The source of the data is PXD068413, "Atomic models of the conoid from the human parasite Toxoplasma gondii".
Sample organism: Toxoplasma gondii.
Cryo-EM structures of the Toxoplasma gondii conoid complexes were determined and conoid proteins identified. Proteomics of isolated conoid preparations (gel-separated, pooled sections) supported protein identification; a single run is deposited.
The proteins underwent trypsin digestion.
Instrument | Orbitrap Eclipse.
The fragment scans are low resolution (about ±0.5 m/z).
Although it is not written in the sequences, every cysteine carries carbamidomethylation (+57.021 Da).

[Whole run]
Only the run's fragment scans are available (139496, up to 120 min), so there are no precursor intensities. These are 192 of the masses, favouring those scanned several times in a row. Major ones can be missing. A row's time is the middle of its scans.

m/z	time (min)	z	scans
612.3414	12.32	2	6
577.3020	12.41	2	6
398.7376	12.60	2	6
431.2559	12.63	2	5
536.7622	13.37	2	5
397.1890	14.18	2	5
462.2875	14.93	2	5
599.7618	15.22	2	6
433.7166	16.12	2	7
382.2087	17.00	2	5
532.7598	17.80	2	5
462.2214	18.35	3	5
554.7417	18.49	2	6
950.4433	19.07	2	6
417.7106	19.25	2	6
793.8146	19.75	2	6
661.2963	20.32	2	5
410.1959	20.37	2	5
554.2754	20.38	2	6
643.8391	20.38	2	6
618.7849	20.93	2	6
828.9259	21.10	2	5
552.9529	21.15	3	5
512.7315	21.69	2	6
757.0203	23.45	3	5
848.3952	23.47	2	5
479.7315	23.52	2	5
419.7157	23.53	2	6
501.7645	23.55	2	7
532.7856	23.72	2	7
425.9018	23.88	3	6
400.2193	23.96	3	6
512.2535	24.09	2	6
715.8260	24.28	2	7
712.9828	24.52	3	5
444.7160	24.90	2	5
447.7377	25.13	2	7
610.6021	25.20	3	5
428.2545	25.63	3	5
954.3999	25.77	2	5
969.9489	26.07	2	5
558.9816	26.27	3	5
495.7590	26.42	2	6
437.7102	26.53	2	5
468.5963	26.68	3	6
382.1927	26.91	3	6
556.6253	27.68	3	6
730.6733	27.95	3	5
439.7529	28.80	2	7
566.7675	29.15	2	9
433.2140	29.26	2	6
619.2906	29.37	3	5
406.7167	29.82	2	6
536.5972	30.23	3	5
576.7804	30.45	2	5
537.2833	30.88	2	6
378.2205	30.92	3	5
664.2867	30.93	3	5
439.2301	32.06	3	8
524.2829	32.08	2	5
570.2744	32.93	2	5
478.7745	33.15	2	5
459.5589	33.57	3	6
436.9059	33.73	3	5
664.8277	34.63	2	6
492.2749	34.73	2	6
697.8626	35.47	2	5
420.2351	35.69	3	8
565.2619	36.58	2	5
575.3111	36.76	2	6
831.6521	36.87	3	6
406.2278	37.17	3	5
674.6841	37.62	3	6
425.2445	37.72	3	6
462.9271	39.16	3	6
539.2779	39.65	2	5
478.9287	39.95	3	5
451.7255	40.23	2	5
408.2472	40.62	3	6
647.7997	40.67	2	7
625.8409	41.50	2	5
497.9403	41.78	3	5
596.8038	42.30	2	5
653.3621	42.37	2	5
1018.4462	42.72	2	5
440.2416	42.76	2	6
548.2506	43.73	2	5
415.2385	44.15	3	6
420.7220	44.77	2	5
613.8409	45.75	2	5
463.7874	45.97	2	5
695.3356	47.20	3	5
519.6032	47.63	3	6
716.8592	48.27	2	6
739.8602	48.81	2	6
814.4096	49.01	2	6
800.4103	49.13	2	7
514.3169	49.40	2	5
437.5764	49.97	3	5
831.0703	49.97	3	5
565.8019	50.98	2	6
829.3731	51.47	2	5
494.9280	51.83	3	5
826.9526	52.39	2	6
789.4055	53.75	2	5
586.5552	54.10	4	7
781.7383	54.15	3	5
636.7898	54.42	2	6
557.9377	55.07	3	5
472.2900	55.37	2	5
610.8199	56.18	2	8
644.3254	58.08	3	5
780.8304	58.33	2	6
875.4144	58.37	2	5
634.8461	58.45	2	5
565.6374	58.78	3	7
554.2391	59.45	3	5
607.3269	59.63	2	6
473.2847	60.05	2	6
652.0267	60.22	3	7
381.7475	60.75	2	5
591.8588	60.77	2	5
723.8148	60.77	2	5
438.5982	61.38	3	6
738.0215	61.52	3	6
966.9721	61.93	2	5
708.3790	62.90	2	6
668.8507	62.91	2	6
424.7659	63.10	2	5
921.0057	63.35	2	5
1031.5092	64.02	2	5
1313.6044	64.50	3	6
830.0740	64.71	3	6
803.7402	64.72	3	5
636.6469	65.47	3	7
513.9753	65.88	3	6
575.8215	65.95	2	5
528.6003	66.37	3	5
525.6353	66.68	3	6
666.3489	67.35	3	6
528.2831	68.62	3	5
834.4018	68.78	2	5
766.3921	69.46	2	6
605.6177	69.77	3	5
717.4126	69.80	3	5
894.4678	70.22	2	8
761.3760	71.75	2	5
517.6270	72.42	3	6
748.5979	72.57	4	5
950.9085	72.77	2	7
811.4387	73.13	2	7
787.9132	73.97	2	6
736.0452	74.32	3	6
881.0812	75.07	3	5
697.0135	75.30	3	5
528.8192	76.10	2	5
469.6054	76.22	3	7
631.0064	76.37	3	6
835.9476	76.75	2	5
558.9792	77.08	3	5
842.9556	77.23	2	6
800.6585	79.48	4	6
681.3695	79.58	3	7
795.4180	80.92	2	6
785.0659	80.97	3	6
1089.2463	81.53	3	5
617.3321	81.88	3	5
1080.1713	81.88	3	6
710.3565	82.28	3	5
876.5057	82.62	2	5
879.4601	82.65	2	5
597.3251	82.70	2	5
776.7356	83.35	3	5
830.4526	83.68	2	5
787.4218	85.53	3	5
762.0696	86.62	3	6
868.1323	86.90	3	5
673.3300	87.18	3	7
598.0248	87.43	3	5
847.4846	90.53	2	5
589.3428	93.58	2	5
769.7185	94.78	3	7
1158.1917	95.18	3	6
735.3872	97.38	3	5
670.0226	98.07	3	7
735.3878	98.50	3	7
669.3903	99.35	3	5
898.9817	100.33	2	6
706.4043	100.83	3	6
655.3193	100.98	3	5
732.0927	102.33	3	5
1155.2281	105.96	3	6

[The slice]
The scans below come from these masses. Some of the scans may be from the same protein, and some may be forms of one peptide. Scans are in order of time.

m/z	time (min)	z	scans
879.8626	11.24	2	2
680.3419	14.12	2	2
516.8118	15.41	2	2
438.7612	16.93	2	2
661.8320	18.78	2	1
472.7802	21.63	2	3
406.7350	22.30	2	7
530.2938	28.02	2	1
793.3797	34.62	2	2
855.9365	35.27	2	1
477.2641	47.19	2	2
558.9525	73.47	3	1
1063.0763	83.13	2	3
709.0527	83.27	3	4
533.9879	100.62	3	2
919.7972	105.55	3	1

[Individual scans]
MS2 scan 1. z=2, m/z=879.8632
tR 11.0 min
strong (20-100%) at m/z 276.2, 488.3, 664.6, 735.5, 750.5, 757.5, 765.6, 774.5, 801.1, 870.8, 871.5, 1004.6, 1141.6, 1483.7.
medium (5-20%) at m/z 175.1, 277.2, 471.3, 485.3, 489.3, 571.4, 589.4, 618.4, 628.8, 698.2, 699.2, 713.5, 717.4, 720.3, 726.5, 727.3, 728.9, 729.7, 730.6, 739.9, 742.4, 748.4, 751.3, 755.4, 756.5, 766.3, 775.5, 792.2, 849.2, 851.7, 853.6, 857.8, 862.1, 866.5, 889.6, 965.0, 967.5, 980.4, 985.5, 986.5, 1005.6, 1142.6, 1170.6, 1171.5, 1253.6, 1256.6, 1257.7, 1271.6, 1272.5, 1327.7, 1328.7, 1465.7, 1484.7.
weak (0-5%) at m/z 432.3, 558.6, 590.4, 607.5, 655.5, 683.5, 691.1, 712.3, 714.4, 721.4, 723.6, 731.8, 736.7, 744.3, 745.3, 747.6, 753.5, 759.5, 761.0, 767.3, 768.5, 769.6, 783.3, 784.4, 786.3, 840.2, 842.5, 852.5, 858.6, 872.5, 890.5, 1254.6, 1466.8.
Labelled peaks:
* 175.1 = y1 +R
* 276.2 = y2 +T
* 488.3 = y4 +PD
* 589.4 = y5 +T
* 717.4 = y6 +Q
* 774.5 = y7 +G
* 889.6 = y8 +D
* 1004.6 = y9 +D
* 1141.6 = y10 +H
* 1256.6 = y11 +D
* 628.8 = y11^2
* 1327.7 = y12 +A
* 664.6 = y12^2
* 728.9 = y13^2 +E
* 801.1 = y15^2 +SG
* 432.3 = b5
* 618.4 = b7 +AD
* 755.4 = b8 +H
* 985.5 = b10 +DD
* 1170.6 = b12 +GQ
* 1271.6 = b13 +T
* 1483.7 = b15 +PD
* 471.3 = y4-NH3
* 756.5 = y7-H2O
* 485.3 = b6-H2O
* 967.5 = b10-H2O
* 1253.6 = b13-H2O
* 1465.7 = b15-H2O
* 571.4 = y5-H2O or y10^2
* 757.5 = y14^2 or y7-NH3
* 870.8 = prec-H2O^2
* 489.3 = y4 isotope
* 775.5 = y7 isotope
* 890.5 = y8 isotope
* 1005.6 = y9 isotope
* 1142.6 = y10 isotope
* 1171.5 = b12 isotope
* 1257.7 = y11 isotope
* 1272.5 = b13 isotope
* 1328.7 = y12 isotope
* 1484.7 = b15 isotope
Assignment: GTSGEADHDDGQTPDTR
Conf.: high, 99%

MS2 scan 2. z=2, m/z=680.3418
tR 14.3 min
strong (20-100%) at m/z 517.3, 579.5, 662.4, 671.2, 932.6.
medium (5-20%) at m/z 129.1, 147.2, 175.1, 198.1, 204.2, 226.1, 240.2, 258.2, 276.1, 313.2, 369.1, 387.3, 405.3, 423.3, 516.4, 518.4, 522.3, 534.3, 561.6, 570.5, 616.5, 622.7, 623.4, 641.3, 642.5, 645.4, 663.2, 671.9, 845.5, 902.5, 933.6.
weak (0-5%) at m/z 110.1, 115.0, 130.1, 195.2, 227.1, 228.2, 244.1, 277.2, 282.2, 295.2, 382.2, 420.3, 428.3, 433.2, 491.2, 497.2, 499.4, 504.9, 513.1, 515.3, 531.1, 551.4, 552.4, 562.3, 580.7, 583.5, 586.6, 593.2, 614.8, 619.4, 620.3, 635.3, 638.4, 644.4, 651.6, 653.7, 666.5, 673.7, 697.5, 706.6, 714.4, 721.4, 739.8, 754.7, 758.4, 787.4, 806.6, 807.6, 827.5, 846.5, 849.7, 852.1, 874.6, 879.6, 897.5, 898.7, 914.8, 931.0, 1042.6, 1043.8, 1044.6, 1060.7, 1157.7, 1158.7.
Labelled peaks:
* 147.2 = y1 +K
* 204.2 = y2 +G
* 420.3 = y4 +SE
* 517.3 = y5 +P
* 645.4 = y6 +K
* 758.4 = y7 +L
* 845.5 = y8 +S
* 423.3 = y8^2
* 932.6 = y9 +S
* 1060.7 = y10 +Q
* 1157.7 = y11 +P
* 579.5 = y11^2
* 428.3 = b4
* 515.3 = b5 +S
* 129.1 = y1-H2O
* 827.5 = y8-H2O
* 1042.6 = y10-H2O
* 282.2 = b3-H2O
* 497.2 = b5-H2O
* 175.1 = a2
* 570.5 = y11-H2O^2 or b11-NH3^2
* 671.2 = prec-H2O^2
* 518.4 = y5 isotope
* 846.5 = y8 isotope
* 933.6 = y9 isotope
* 1158.7 = y11 isotope
Assignment: DSPQSSLKPSEGK
Conf.: high, 99%

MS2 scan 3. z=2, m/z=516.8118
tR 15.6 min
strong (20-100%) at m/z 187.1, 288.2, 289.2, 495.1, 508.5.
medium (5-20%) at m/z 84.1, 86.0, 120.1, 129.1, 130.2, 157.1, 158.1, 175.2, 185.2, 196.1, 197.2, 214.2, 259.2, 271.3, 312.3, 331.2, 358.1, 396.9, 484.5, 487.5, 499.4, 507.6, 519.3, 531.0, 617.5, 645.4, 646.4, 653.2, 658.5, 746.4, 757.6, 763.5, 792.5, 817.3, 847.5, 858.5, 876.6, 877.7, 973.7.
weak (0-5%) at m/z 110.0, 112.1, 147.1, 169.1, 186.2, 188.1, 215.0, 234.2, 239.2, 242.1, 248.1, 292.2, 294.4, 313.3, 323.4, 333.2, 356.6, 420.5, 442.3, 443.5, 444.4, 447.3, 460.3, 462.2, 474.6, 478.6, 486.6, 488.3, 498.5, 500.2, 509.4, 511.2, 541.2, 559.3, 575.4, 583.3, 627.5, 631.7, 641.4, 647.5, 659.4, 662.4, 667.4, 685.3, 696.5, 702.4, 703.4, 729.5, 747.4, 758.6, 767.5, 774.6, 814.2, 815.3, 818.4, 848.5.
Labelled peaks:
* 175.2 = y1 +R
* 575.4 = y5
* 288.2 = y5^2
* 662.4 = y6 +S
* 763.5 = y7 +T
* 876.6 = y8 +L
* 559.3 = b5
* 658.5 = b6 +V
* 757.6 = b7 +V
* 157.1 = y1-H2O
* 645.4 = y6-NH3
* 641.4 = b6-NH3
* 129.1 = a1
* 86.0 = immonium L/I
* 646.4 = y6-NH3 isotope
* 659.4 = b6 isotope
* 758.6 = b7 isotope
* 877.7 = y8 isotope
Assignment: RLTSTVVTR
Conf.: high, 99%

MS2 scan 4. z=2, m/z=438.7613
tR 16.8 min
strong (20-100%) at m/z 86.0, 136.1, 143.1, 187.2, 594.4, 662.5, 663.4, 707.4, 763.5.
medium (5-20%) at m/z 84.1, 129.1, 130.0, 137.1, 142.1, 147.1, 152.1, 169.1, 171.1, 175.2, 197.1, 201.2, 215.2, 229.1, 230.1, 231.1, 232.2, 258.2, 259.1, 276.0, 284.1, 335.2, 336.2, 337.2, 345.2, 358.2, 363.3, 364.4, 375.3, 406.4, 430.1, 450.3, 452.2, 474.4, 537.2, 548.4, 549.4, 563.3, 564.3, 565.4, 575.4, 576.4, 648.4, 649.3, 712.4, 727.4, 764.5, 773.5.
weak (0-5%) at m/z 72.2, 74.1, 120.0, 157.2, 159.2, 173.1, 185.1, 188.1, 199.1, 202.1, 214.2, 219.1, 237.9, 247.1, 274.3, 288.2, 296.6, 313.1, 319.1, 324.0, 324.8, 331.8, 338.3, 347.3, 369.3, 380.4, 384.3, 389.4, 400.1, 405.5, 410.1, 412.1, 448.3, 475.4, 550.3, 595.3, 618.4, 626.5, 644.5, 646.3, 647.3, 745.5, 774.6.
Compared with scan 3, the neutral mass is about 156.10 Da lighter. Shared peaks include that scan's y1, y5, y6 and y7.
Labelled peaks:
* 175.2 = y1 +R
* 375.3 = y3 +VT
* 474.4 = y4 +V
* 575.4 = y5 +T
* 662.5 = y6 +S
* 763.5 = y7 +T
* 215.2 = b2 +LT
* 157.2 = y1-H2O
* 258.2 = y2-H2O
* 197.1 = b2-H2O
* 284.1 = b3-H2O
* 187.2 = a2
* 274.3 = a3
* 72.2 = immonium V
* 475.4 = y4 isotope
* 663.4 = y6 isotope
* 764.5 = y7 isotope
Assignment: LTSTVVTR
Conf.: high, 99%

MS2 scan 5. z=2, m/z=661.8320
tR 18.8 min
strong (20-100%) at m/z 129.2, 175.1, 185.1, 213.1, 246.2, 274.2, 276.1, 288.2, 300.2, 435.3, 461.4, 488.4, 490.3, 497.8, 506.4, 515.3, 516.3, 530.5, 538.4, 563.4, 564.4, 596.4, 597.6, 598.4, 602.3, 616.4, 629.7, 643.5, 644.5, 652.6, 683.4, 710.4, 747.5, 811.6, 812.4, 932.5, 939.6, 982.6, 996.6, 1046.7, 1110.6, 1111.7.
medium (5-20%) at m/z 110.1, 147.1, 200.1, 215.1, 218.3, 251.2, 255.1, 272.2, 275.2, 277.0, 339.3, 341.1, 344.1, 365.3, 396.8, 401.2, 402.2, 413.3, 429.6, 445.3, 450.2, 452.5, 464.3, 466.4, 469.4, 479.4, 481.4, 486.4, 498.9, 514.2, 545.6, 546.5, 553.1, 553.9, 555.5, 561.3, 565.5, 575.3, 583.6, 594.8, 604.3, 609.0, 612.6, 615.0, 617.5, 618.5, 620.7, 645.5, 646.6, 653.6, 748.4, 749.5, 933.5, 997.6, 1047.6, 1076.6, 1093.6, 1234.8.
Labelled peaks:
* 175.1 = y1 +R
* 288.2 = y2 +L
* 435.3 = y3 +M(+15.99)
* 563.4 = y4 +Q
* 710.4 = y5 +M(+15.99)
* 811.6 = y6 +T
* 939.6 = y7 +Q
* 996.6 = y8 +G
* 1110.6 = y9 +N
* 612.6 = y10^2 +L
* 213.1 = b2 +VL
* 596.4 = b6-NH3
* 185.1 = a2
* 812.4 = y6 isotope
* 997.6 = y8 isotope
Assignment: VLNGQTM(+15.99)QM(+15.99)LR
Conf.: high, 99%

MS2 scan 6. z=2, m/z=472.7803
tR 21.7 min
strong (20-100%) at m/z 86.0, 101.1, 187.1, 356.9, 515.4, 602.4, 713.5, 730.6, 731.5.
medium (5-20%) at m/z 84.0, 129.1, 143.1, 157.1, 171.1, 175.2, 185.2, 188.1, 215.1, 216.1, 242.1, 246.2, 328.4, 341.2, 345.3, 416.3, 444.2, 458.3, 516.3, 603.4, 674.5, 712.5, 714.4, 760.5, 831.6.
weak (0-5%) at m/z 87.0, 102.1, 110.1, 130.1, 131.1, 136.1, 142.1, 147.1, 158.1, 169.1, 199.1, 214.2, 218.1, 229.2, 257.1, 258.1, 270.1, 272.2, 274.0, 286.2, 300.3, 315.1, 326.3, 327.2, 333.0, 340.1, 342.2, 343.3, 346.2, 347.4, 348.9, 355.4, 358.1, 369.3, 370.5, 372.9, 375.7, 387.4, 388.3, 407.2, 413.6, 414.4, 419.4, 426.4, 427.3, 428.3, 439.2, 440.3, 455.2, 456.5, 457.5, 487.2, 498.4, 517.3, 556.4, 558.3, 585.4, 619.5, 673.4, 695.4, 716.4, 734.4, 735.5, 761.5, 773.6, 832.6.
Labelled peaks:
* 175.2 = y1 +R
* 246.2 = y2 +A
* 345.3 = y3 +V
* 458.3 = y4 +I
* 515.4 = y5 +G
* 602.4 = y6 +S
* 730.6 = y7 +Q
* 215.1 = b2 +TL
* 343.3 = b3 +Q
* 487.2 = b5 +SG
* 157.1 = y1-H2O
* 229.2 = y2-NH3
* 327.2 = y3-H2O
* 498.4 = y5-NH3
* 585.4 = y6-NH3
* 712.5 = y7-H2O
* 713.5 = y7-NH3
* 356.9 = y7-H2O^2
* 326.3 = b3-NH3
* 187.1 = a2
* 86.0 = immonium L/I
* 516.3 = y5 isotope
* 603.4 = y6 isotope
* 714.4 = y7-NH3 isotope
* 731.5 = y7 isotope
Assignment: TLQSGIVAR
Conf.: high, 99%

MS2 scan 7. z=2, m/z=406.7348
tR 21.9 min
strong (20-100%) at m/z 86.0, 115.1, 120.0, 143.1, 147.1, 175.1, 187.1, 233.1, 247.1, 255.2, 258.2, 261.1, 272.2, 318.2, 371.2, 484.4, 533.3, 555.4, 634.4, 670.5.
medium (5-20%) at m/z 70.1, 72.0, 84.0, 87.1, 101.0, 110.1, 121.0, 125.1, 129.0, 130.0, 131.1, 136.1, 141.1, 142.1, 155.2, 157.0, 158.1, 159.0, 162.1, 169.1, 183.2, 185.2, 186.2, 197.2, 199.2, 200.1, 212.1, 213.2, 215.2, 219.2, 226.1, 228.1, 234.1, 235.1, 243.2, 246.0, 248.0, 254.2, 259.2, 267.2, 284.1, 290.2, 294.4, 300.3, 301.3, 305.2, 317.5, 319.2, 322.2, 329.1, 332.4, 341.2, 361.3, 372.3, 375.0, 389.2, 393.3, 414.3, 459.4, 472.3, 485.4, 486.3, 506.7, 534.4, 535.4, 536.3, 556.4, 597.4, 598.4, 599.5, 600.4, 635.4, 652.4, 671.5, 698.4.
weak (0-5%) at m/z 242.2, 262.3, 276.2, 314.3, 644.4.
Labelled peaks:
* 175.1 = y1 +R
* 272.2 = y2 +P
* 371.2 = y3 +V
* 484.4 = y4 +L
* 555.4 = y5 +A
* 670.5 = y6 +D
* 143.1 = b2 +AA
* 258.2 = b3 +D
* 329.1 = b4 +A
* 254.2 = y2-H2O
* 255.2 = y2-NH3
* 652.4 = y6-H2O
* 125.1 = b2-H2O
* 115.1 = a2
* 414.3 = a5
* 70.1 = immonium P
* 72.0 = immonium V
* 86.0 = immonium L/I
* 372.3 = y3 isotope
* 485.4 = y4 isotope
* 556.4 = y5 isotope
* 671.5 = y6 isotope
Assignment: AADALVPR
Conf.: high, 99%

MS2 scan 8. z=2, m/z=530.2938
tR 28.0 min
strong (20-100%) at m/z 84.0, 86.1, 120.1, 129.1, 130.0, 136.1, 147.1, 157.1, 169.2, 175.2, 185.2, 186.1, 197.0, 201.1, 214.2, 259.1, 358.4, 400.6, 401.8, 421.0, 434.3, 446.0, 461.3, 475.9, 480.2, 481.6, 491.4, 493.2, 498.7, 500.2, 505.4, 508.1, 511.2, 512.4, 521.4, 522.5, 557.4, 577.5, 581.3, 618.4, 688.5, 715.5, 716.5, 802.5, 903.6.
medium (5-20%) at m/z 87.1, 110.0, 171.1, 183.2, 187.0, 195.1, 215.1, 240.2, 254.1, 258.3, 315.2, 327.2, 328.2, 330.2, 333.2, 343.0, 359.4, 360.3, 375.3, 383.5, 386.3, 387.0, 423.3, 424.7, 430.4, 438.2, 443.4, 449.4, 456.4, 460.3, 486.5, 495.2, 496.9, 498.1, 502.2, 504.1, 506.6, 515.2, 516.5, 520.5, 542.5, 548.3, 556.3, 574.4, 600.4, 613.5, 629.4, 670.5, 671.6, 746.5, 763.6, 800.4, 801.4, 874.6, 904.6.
Labelled peaks:
* 175.2 = y1 +R
* 434.3 = y4 +SAT
* 505.4 = y5 +A
* 618.4 = y6 +L
* 715.5 = y7 +P
* 358.4 = y7^2
* 802.5 = y8 +S
* 903.6 = y9 +T
* 157.1 = b2 +GV
* 600.4 = y6-H2O
* 240.2 = b3-H2O
* 327.2 = b4-H2O
* 129.1 = a2
* 258.3 = b3 or y2-H2O
* 521.4 = prec-H2O^2
* 86.1 = immonium L/I
* 716.5 = y7 isotope
* 904.6 = y9 isotope
Assignment: GVTSPLASATR
Conf.: high, 98%

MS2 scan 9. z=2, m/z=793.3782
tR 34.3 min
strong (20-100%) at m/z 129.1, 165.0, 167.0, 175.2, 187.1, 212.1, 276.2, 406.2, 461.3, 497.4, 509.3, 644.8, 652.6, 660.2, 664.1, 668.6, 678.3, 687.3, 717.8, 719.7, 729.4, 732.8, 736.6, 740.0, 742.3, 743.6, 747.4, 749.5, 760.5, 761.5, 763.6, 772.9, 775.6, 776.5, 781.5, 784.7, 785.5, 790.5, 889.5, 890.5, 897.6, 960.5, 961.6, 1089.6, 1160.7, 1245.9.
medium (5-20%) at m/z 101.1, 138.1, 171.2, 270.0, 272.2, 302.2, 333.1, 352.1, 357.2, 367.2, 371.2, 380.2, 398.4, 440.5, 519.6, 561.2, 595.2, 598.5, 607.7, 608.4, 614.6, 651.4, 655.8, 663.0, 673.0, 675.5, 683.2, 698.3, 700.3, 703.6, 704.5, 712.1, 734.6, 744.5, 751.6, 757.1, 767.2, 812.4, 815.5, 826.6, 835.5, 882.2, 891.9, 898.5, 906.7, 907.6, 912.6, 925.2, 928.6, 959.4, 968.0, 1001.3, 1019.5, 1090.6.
Labelled peaks:
* 175.2 = y1 +R
* 461.3 = y4 +TQG
* 703.6 = y6 +LE
* 760.5 = y7 +G
* 889.5 = y8 +E
* 960.5 = y9 +A
* 1089.6 = y10 +E
* 1160.7 = y11 +A
* 497.4 = b6
* 608.4 = b7-H2O
* 129.1 = a2
* 398.4 = a5
* 784.7 = prec-H2O^2
* 761.5 = y7 isotope
* 890.5 = y8 isotope
* 961.6 = y9 isotope
* 1090.6 = y10 isotope
Assignment: VGGPDAEAEGLETQGR
Conf.: high, 99%

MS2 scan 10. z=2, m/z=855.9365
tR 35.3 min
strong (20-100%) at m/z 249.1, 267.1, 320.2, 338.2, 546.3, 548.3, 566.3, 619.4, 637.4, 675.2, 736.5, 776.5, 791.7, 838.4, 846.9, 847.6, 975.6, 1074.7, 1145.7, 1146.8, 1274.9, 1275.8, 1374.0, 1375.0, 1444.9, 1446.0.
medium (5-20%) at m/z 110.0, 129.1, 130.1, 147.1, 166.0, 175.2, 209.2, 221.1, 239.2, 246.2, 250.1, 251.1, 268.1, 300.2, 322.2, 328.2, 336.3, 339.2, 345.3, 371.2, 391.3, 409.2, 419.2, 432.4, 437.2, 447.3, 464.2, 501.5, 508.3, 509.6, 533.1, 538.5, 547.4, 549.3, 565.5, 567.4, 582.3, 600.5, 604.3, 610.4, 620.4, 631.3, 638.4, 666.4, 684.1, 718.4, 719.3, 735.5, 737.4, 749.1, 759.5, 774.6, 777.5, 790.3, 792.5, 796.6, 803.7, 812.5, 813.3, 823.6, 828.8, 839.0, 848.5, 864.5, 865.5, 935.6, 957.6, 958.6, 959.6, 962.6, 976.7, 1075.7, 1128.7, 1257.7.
Labelled peaks:
* 147.1 = y1 +K
* 246.2 = y2 +V
* 345.3 = y3 +V
* 432.4 = y4 +S
* 546.3 = y5 +N
* 776.5 = y7 +TE
* 847.6 = y8 +A
* 975.6 = y9 +Q
* 1074.7 = y10 +V
* 1145.7 = y11 +A
* 1274.9 = y12 +E
* 1374.0 = y13 +V
* 1444.9 = y14 +A
* 791.7 = y15^2 +H
* 267.1 = b2 +EH
* 338.2 = b3 +A
* 437.2 = b4 +V
* 566.3 = b5 +E
* 637.4 = b6 +A
* 736.5 = b7 +V
* 864.5 = b8 +Q
* 935.6 = b9 +A
* 684.1 = b13^2
* 759.5 = y7-NH3
* 957.6 = y9-H2O
* 958.6 = y9-NH3
* 1128.7 = y11-NH3
* 1257.7 = y12-NH3
* 320.2 = b3-H2O
* 419.2 = b4-H2O
* 548.3 = b5-H2O
* 619.4 = b6-H2O
* 718.4 = b7-H2O
* 239.2 = a2
* 846.9 = prec-H2O^2
* 110.0 = immonium H
* 547.4 = y5 isotope
* 549.3 = b5-H2O isotope
* 567.4 = b5 isotope
* 638.4 = b6 isotope
* 737.4 = b7 isotope
* 777.5 = y7 isotope
* 848.5 = y8 isotope
* 865.5 = b8 isotope
* 976.7 = y9 isotope
* 1075.7 = y10 isotope
* 1146.8 = y11 isotope
* 1275.8 = y12 isotope
* 1375.0 = y13 isotope
* 1446.0 = y14 isotope
Assignment: EHAVEAVQATENSVVK
Conf.: high, 99%

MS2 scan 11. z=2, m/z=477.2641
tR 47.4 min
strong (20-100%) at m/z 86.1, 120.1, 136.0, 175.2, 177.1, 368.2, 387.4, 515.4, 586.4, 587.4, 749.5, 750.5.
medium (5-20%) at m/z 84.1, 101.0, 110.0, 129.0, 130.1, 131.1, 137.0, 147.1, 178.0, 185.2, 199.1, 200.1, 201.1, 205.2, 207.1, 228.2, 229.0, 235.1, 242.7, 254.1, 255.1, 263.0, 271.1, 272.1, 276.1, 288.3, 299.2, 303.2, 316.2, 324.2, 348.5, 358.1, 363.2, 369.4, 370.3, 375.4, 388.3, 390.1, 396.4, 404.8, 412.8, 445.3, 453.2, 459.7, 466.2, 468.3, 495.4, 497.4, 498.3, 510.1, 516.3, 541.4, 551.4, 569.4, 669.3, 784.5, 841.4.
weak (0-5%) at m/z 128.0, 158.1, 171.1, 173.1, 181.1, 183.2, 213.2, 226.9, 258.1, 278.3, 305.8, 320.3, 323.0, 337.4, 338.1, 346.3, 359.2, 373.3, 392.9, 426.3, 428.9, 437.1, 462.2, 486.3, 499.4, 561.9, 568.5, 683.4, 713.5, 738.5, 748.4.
Labelled peaks:
* 175.2 = y1 +R
* 288.3 = y2 +L
* 387.4 = y3 +V
* 515.4 = y4 +Q
* 586.4 = y5 +A
* 749.5 = y6 +Y
* 205.2 = b2 +GF
* 368.2 = b3 +Y
* 158.1 = y1-NH3
* 271.1 = y2-NH3
* 498.3 = y4-NH3
* 569.4 = y5-NH3
* 177.1 = a2
* 86.1 = immonium L/I
* 120.1 = immonium F
* 136.0 = immonium Y
* 388.3 = y3 isotope
* 516.3 = y4 isotope
* 587.4 = y5 isotope
* 750.5 = y6 isotope
Assignment: GFYAQVLR
Conf.: high, 99%

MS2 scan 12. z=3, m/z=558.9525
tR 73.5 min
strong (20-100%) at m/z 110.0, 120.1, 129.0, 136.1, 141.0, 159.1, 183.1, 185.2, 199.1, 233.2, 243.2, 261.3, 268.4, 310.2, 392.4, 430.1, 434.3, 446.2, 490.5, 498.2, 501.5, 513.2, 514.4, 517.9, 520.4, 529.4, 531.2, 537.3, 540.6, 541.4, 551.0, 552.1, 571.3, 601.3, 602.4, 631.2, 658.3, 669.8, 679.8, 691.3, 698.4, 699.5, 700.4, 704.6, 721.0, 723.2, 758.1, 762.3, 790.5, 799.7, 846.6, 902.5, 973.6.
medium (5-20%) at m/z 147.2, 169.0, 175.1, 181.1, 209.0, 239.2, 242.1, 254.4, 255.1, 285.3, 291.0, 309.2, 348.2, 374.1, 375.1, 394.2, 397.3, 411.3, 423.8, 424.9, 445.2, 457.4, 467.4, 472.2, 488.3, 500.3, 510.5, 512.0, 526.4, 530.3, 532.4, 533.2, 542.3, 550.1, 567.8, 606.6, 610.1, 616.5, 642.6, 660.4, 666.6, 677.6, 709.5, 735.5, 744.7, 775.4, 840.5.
Labelled peaks:
* 147.2 = y1 +K
* 310.2 = y2 +Y
* 457.4 = y3 +M(+15.99)
* 601.3 = y5 +GS
* 902.5 = y8 +DSV
* 973.6 = y9 +A
* 261.3 = b2 +LF
* 610.1 = b13^2
* 129.0 = y1-H2O
* 243.2 = b2-H2O
* 233.2 = a2
* 120.1 = immonium F
* 136.1 = immonium Y
* 602.4 = y5 isotope
Assignment: LFLSAVAADSVGSM(+15.99)YK
Conf.: high, 99%

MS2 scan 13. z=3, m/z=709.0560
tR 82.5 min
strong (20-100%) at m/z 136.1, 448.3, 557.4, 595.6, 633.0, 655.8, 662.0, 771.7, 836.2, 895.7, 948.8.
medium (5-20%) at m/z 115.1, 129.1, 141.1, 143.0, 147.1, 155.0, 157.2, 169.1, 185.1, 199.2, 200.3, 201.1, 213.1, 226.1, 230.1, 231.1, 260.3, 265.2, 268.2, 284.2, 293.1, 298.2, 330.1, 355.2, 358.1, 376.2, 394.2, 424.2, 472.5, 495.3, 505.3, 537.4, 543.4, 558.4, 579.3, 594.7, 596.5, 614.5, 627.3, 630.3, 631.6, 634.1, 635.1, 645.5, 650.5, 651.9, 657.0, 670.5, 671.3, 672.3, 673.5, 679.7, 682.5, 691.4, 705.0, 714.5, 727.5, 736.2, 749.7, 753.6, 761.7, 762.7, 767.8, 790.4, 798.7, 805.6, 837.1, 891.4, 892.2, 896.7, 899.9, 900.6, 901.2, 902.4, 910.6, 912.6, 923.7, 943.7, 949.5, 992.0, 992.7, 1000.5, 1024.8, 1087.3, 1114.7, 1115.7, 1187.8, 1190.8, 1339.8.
Labelled peaks:
* 147.1 = y1 +K
* 260.3 = y2 +L
* 557.4 = y5 +PSI
* 943.7 = y8 +RDD
* 472.5 = y8^2
* 736.2 = y13^2
* 771.7 = y14^2 +A
* 836.2 = y15^2 +E
* 899.9 = y16^2 +Q
* 948.8 = y17^2 +P
* 633.0 = y17^3
* 992.0 = y18^2 +S
* 662.0 = y18^3
* 143.0 = b2 +AA
* 230.1 = b3 +S
* 727.5 = b14^2
* 129.1 = y1-H2O
* 762.7 = y14-H2O^2
* 115.1 = a2
* 679.7 = y12^2 or y19-H2O^3
* 558.4 = y5 isotope
Assignment: AASPQEALTTVLRDDPSILK
Conf.: high, 99%

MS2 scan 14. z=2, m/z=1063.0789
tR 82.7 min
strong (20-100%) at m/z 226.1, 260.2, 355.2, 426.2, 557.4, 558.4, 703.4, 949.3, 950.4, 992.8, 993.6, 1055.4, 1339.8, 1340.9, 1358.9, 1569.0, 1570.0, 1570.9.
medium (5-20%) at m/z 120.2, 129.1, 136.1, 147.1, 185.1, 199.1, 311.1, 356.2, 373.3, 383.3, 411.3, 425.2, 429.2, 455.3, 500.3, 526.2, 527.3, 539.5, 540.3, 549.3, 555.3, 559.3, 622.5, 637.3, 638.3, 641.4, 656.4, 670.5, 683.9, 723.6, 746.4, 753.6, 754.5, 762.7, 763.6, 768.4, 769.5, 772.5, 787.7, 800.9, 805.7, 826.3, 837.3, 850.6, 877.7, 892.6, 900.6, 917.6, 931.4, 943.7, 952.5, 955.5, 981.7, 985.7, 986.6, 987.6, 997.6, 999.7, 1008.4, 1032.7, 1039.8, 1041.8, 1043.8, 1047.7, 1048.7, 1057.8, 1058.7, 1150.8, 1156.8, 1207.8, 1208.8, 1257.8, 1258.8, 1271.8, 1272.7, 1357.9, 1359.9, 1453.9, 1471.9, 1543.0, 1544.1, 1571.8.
The same neutral mass as scan 13, in a different charge state and at about the same time. The peaks in common include that scan's y1, y2, y5 and y8.
Labelled peaks:
* 147.1 = y1 +K
* 260.2 = y2 +L
* 373.3 = y3 +I
* 557.4 = y5 +PS
* 787.7 = y7 +DD
* 943.7 = y8 +R
* 1357.9 = y12
* 455.3 = b5
* 768.4 = b8 +EAL
* 1569.0 = b15
* 129.1 = y1-H2O
* 355.2 = y3-H2O
* 539.5 = y5-H2O
* 769.5 = y7-H2O
* 1339.8 = y12-H2O
* 1340.9 = y12-NH3
* 637.3 = b7-H2O
* 952.5 = b10-H2O
* 1453.9 = b14 or y13-NH3
Assignment: AASPQEALTTVLRDDPSILK
Conf.: fairly high, 90%

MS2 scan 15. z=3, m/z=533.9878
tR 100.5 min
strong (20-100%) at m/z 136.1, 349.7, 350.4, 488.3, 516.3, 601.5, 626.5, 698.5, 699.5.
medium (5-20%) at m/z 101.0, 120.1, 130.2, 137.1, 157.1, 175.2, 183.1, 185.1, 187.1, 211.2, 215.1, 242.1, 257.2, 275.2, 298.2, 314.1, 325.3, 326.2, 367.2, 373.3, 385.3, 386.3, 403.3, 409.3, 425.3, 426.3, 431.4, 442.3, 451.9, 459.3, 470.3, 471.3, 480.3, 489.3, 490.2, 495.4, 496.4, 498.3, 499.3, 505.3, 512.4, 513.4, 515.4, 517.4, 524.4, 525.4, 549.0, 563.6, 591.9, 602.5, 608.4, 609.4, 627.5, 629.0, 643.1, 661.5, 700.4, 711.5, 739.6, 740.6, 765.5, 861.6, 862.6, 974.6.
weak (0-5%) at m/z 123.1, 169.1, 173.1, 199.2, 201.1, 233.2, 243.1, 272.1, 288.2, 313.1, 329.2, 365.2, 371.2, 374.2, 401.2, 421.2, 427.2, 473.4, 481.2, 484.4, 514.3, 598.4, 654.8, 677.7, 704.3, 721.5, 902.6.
Labelled peaks:
* 175.2 = y1 +R
* 373.3 = y3 +VV
* 488.3 = y4 +D
* 601.5 = y5 +I
* 698.5 = y6 +P
* 349.7 = y6^2
* 861.6 = y7 +Y
* 431.4 = y7^2
* 974.6 = y8 +L
* 185.1 = b2 +LA
* 298.2 = b3 +I
* 513.4 = b5 +QS
* 626.5 = b6 +L
* 739.6 = b7 +L
* 902.6 = b8 +Y
* 470.3 = y4-H2O
* 643.1 = y11-H2O^2
* 409.3 = b4-NH3
* 495.4 = b5-H2O
* 608.4 = b6-H2O
* 136.1 = immonium Y
* 374.2 = y3 isotope
* 489.3 = y4 isotope
* 602.5 = y5 isotope
* 627.5 = b6 isotope
* 699.5 = y6 isotope
* 740.6 = b7 isotope
* 862.6 = y7 isotope
Assignment: LAIQSLLYPIDVVR
Conf.: high, 99%

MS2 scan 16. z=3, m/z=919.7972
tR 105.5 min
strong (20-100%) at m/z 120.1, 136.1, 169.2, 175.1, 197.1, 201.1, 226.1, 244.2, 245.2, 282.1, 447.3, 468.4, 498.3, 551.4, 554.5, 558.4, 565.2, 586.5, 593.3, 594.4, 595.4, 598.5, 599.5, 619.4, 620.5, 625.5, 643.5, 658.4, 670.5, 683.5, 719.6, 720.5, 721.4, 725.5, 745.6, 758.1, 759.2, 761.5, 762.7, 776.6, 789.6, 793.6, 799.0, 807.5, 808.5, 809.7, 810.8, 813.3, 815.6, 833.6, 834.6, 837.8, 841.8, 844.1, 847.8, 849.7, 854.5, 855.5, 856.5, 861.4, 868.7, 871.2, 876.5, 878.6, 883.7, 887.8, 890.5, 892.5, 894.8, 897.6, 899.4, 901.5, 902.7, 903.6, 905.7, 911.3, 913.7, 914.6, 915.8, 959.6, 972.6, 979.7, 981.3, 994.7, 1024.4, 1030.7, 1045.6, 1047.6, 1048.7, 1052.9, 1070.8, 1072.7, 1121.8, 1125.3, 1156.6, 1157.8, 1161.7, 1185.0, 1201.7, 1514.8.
Labelled peaks:
* 175.1 = y1 +R
* 619.4 = y5
* 720.5 = y6 +T
* 833.6 = y7 +L
* 1047.6 = y9 +DV
* 1161.7 = y11 +GG
* 1514.8 = y16
* 758.1 = y16^2
* 878.6 = y18^2 +LQ
* 1185.0 = y24^2
* 799.0 = b16^2
* 120.1 = immonium F
* 721.4 = y6 isotope
Assignment: EFLPFLSPALQPGAGAGGDVLTGEEER
Conf.: fairly high, 90%

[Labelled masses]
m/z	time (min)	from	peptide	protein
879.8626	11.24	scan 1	GTSGEADHDDGQTPDTR	Carrier superfamily protein (Q1JSQ1)
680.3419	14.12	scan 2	DSPQSSLKPSEGK	Carrier superfamily protein (Q1JSQ1)
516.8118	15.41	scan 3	RLTSTVVTR	Carrier superfamily protein (Q1JSQ1)
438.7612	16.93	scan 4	LTSTVVTR	Carrier superfamily protein (Q1JSQ1)
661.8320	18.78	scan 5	VLNGQTM(+15.99)QM(+15.99)LR	Carrier superfamily protein (Q1JSQ1)
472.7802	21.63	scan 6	TLQSGIVAR	Carrier superfamily protein (Q1JSQ1)
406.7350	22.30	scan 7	AADALVPR	Carrier superfamily protein (Q1JSQ1)
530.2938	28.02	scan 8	GVTSPLASATR	Carrier superfamily protein (Q1JSQ1)
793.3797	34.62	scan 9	VGGPDAEAEGLETQGR	HECT-type E3 ubiquitin transferase (S8GV37)
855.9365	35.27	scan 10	EHAVEAVQATENSVVK	Carrier superfamily protein (Q1JSQ1)
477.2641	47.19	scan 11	GFYAQVLR	Carrier superfamily protein (Q1JSQ1)
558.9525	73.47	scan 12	LFLSAVAADSVGSM(+15.99)YK	Carrier superfamily protein (Q1JSQ1)
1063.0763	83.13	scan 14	AASPQEALTTVLRDDPSILK	Carrier superfamily protein (Q1JSQ1)
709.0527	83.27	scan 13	AASPQEALTTVLRDDPSILK	Carrier superfamily protein (Q1JSQ1)
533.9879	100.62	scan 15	LAIQSLLYPIDVVR	Carrier superfamily protein (Q1JSQ1)
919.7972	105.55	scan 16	EFLPFLSPALQPGAGAGGDVLTGEEER	HECT-type E3 ubiquitin transferase (S8GV37)

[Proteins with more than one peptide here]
- Scans 1, 2, 3, 4, 5, 6, 7, 8, 10, 11, 12, 13, 14 and 15: 13 peptides of Carrier superfamily protein (TGRH88_022340, Q1JSQ1). These scans cover residues 158-185, 233-248, 271-278, 284-306, 366-381, 396-415, 420-427, 433-443, 460-468 and 480-492 of its 670 residues.
- Scans 9 and 16: 2 peptides of HECT-type E3 ubiquitin transferase (TGME49_295710, S8GV37). These scans cover residues 547-573 and 1528-1543 of its 8096 residues.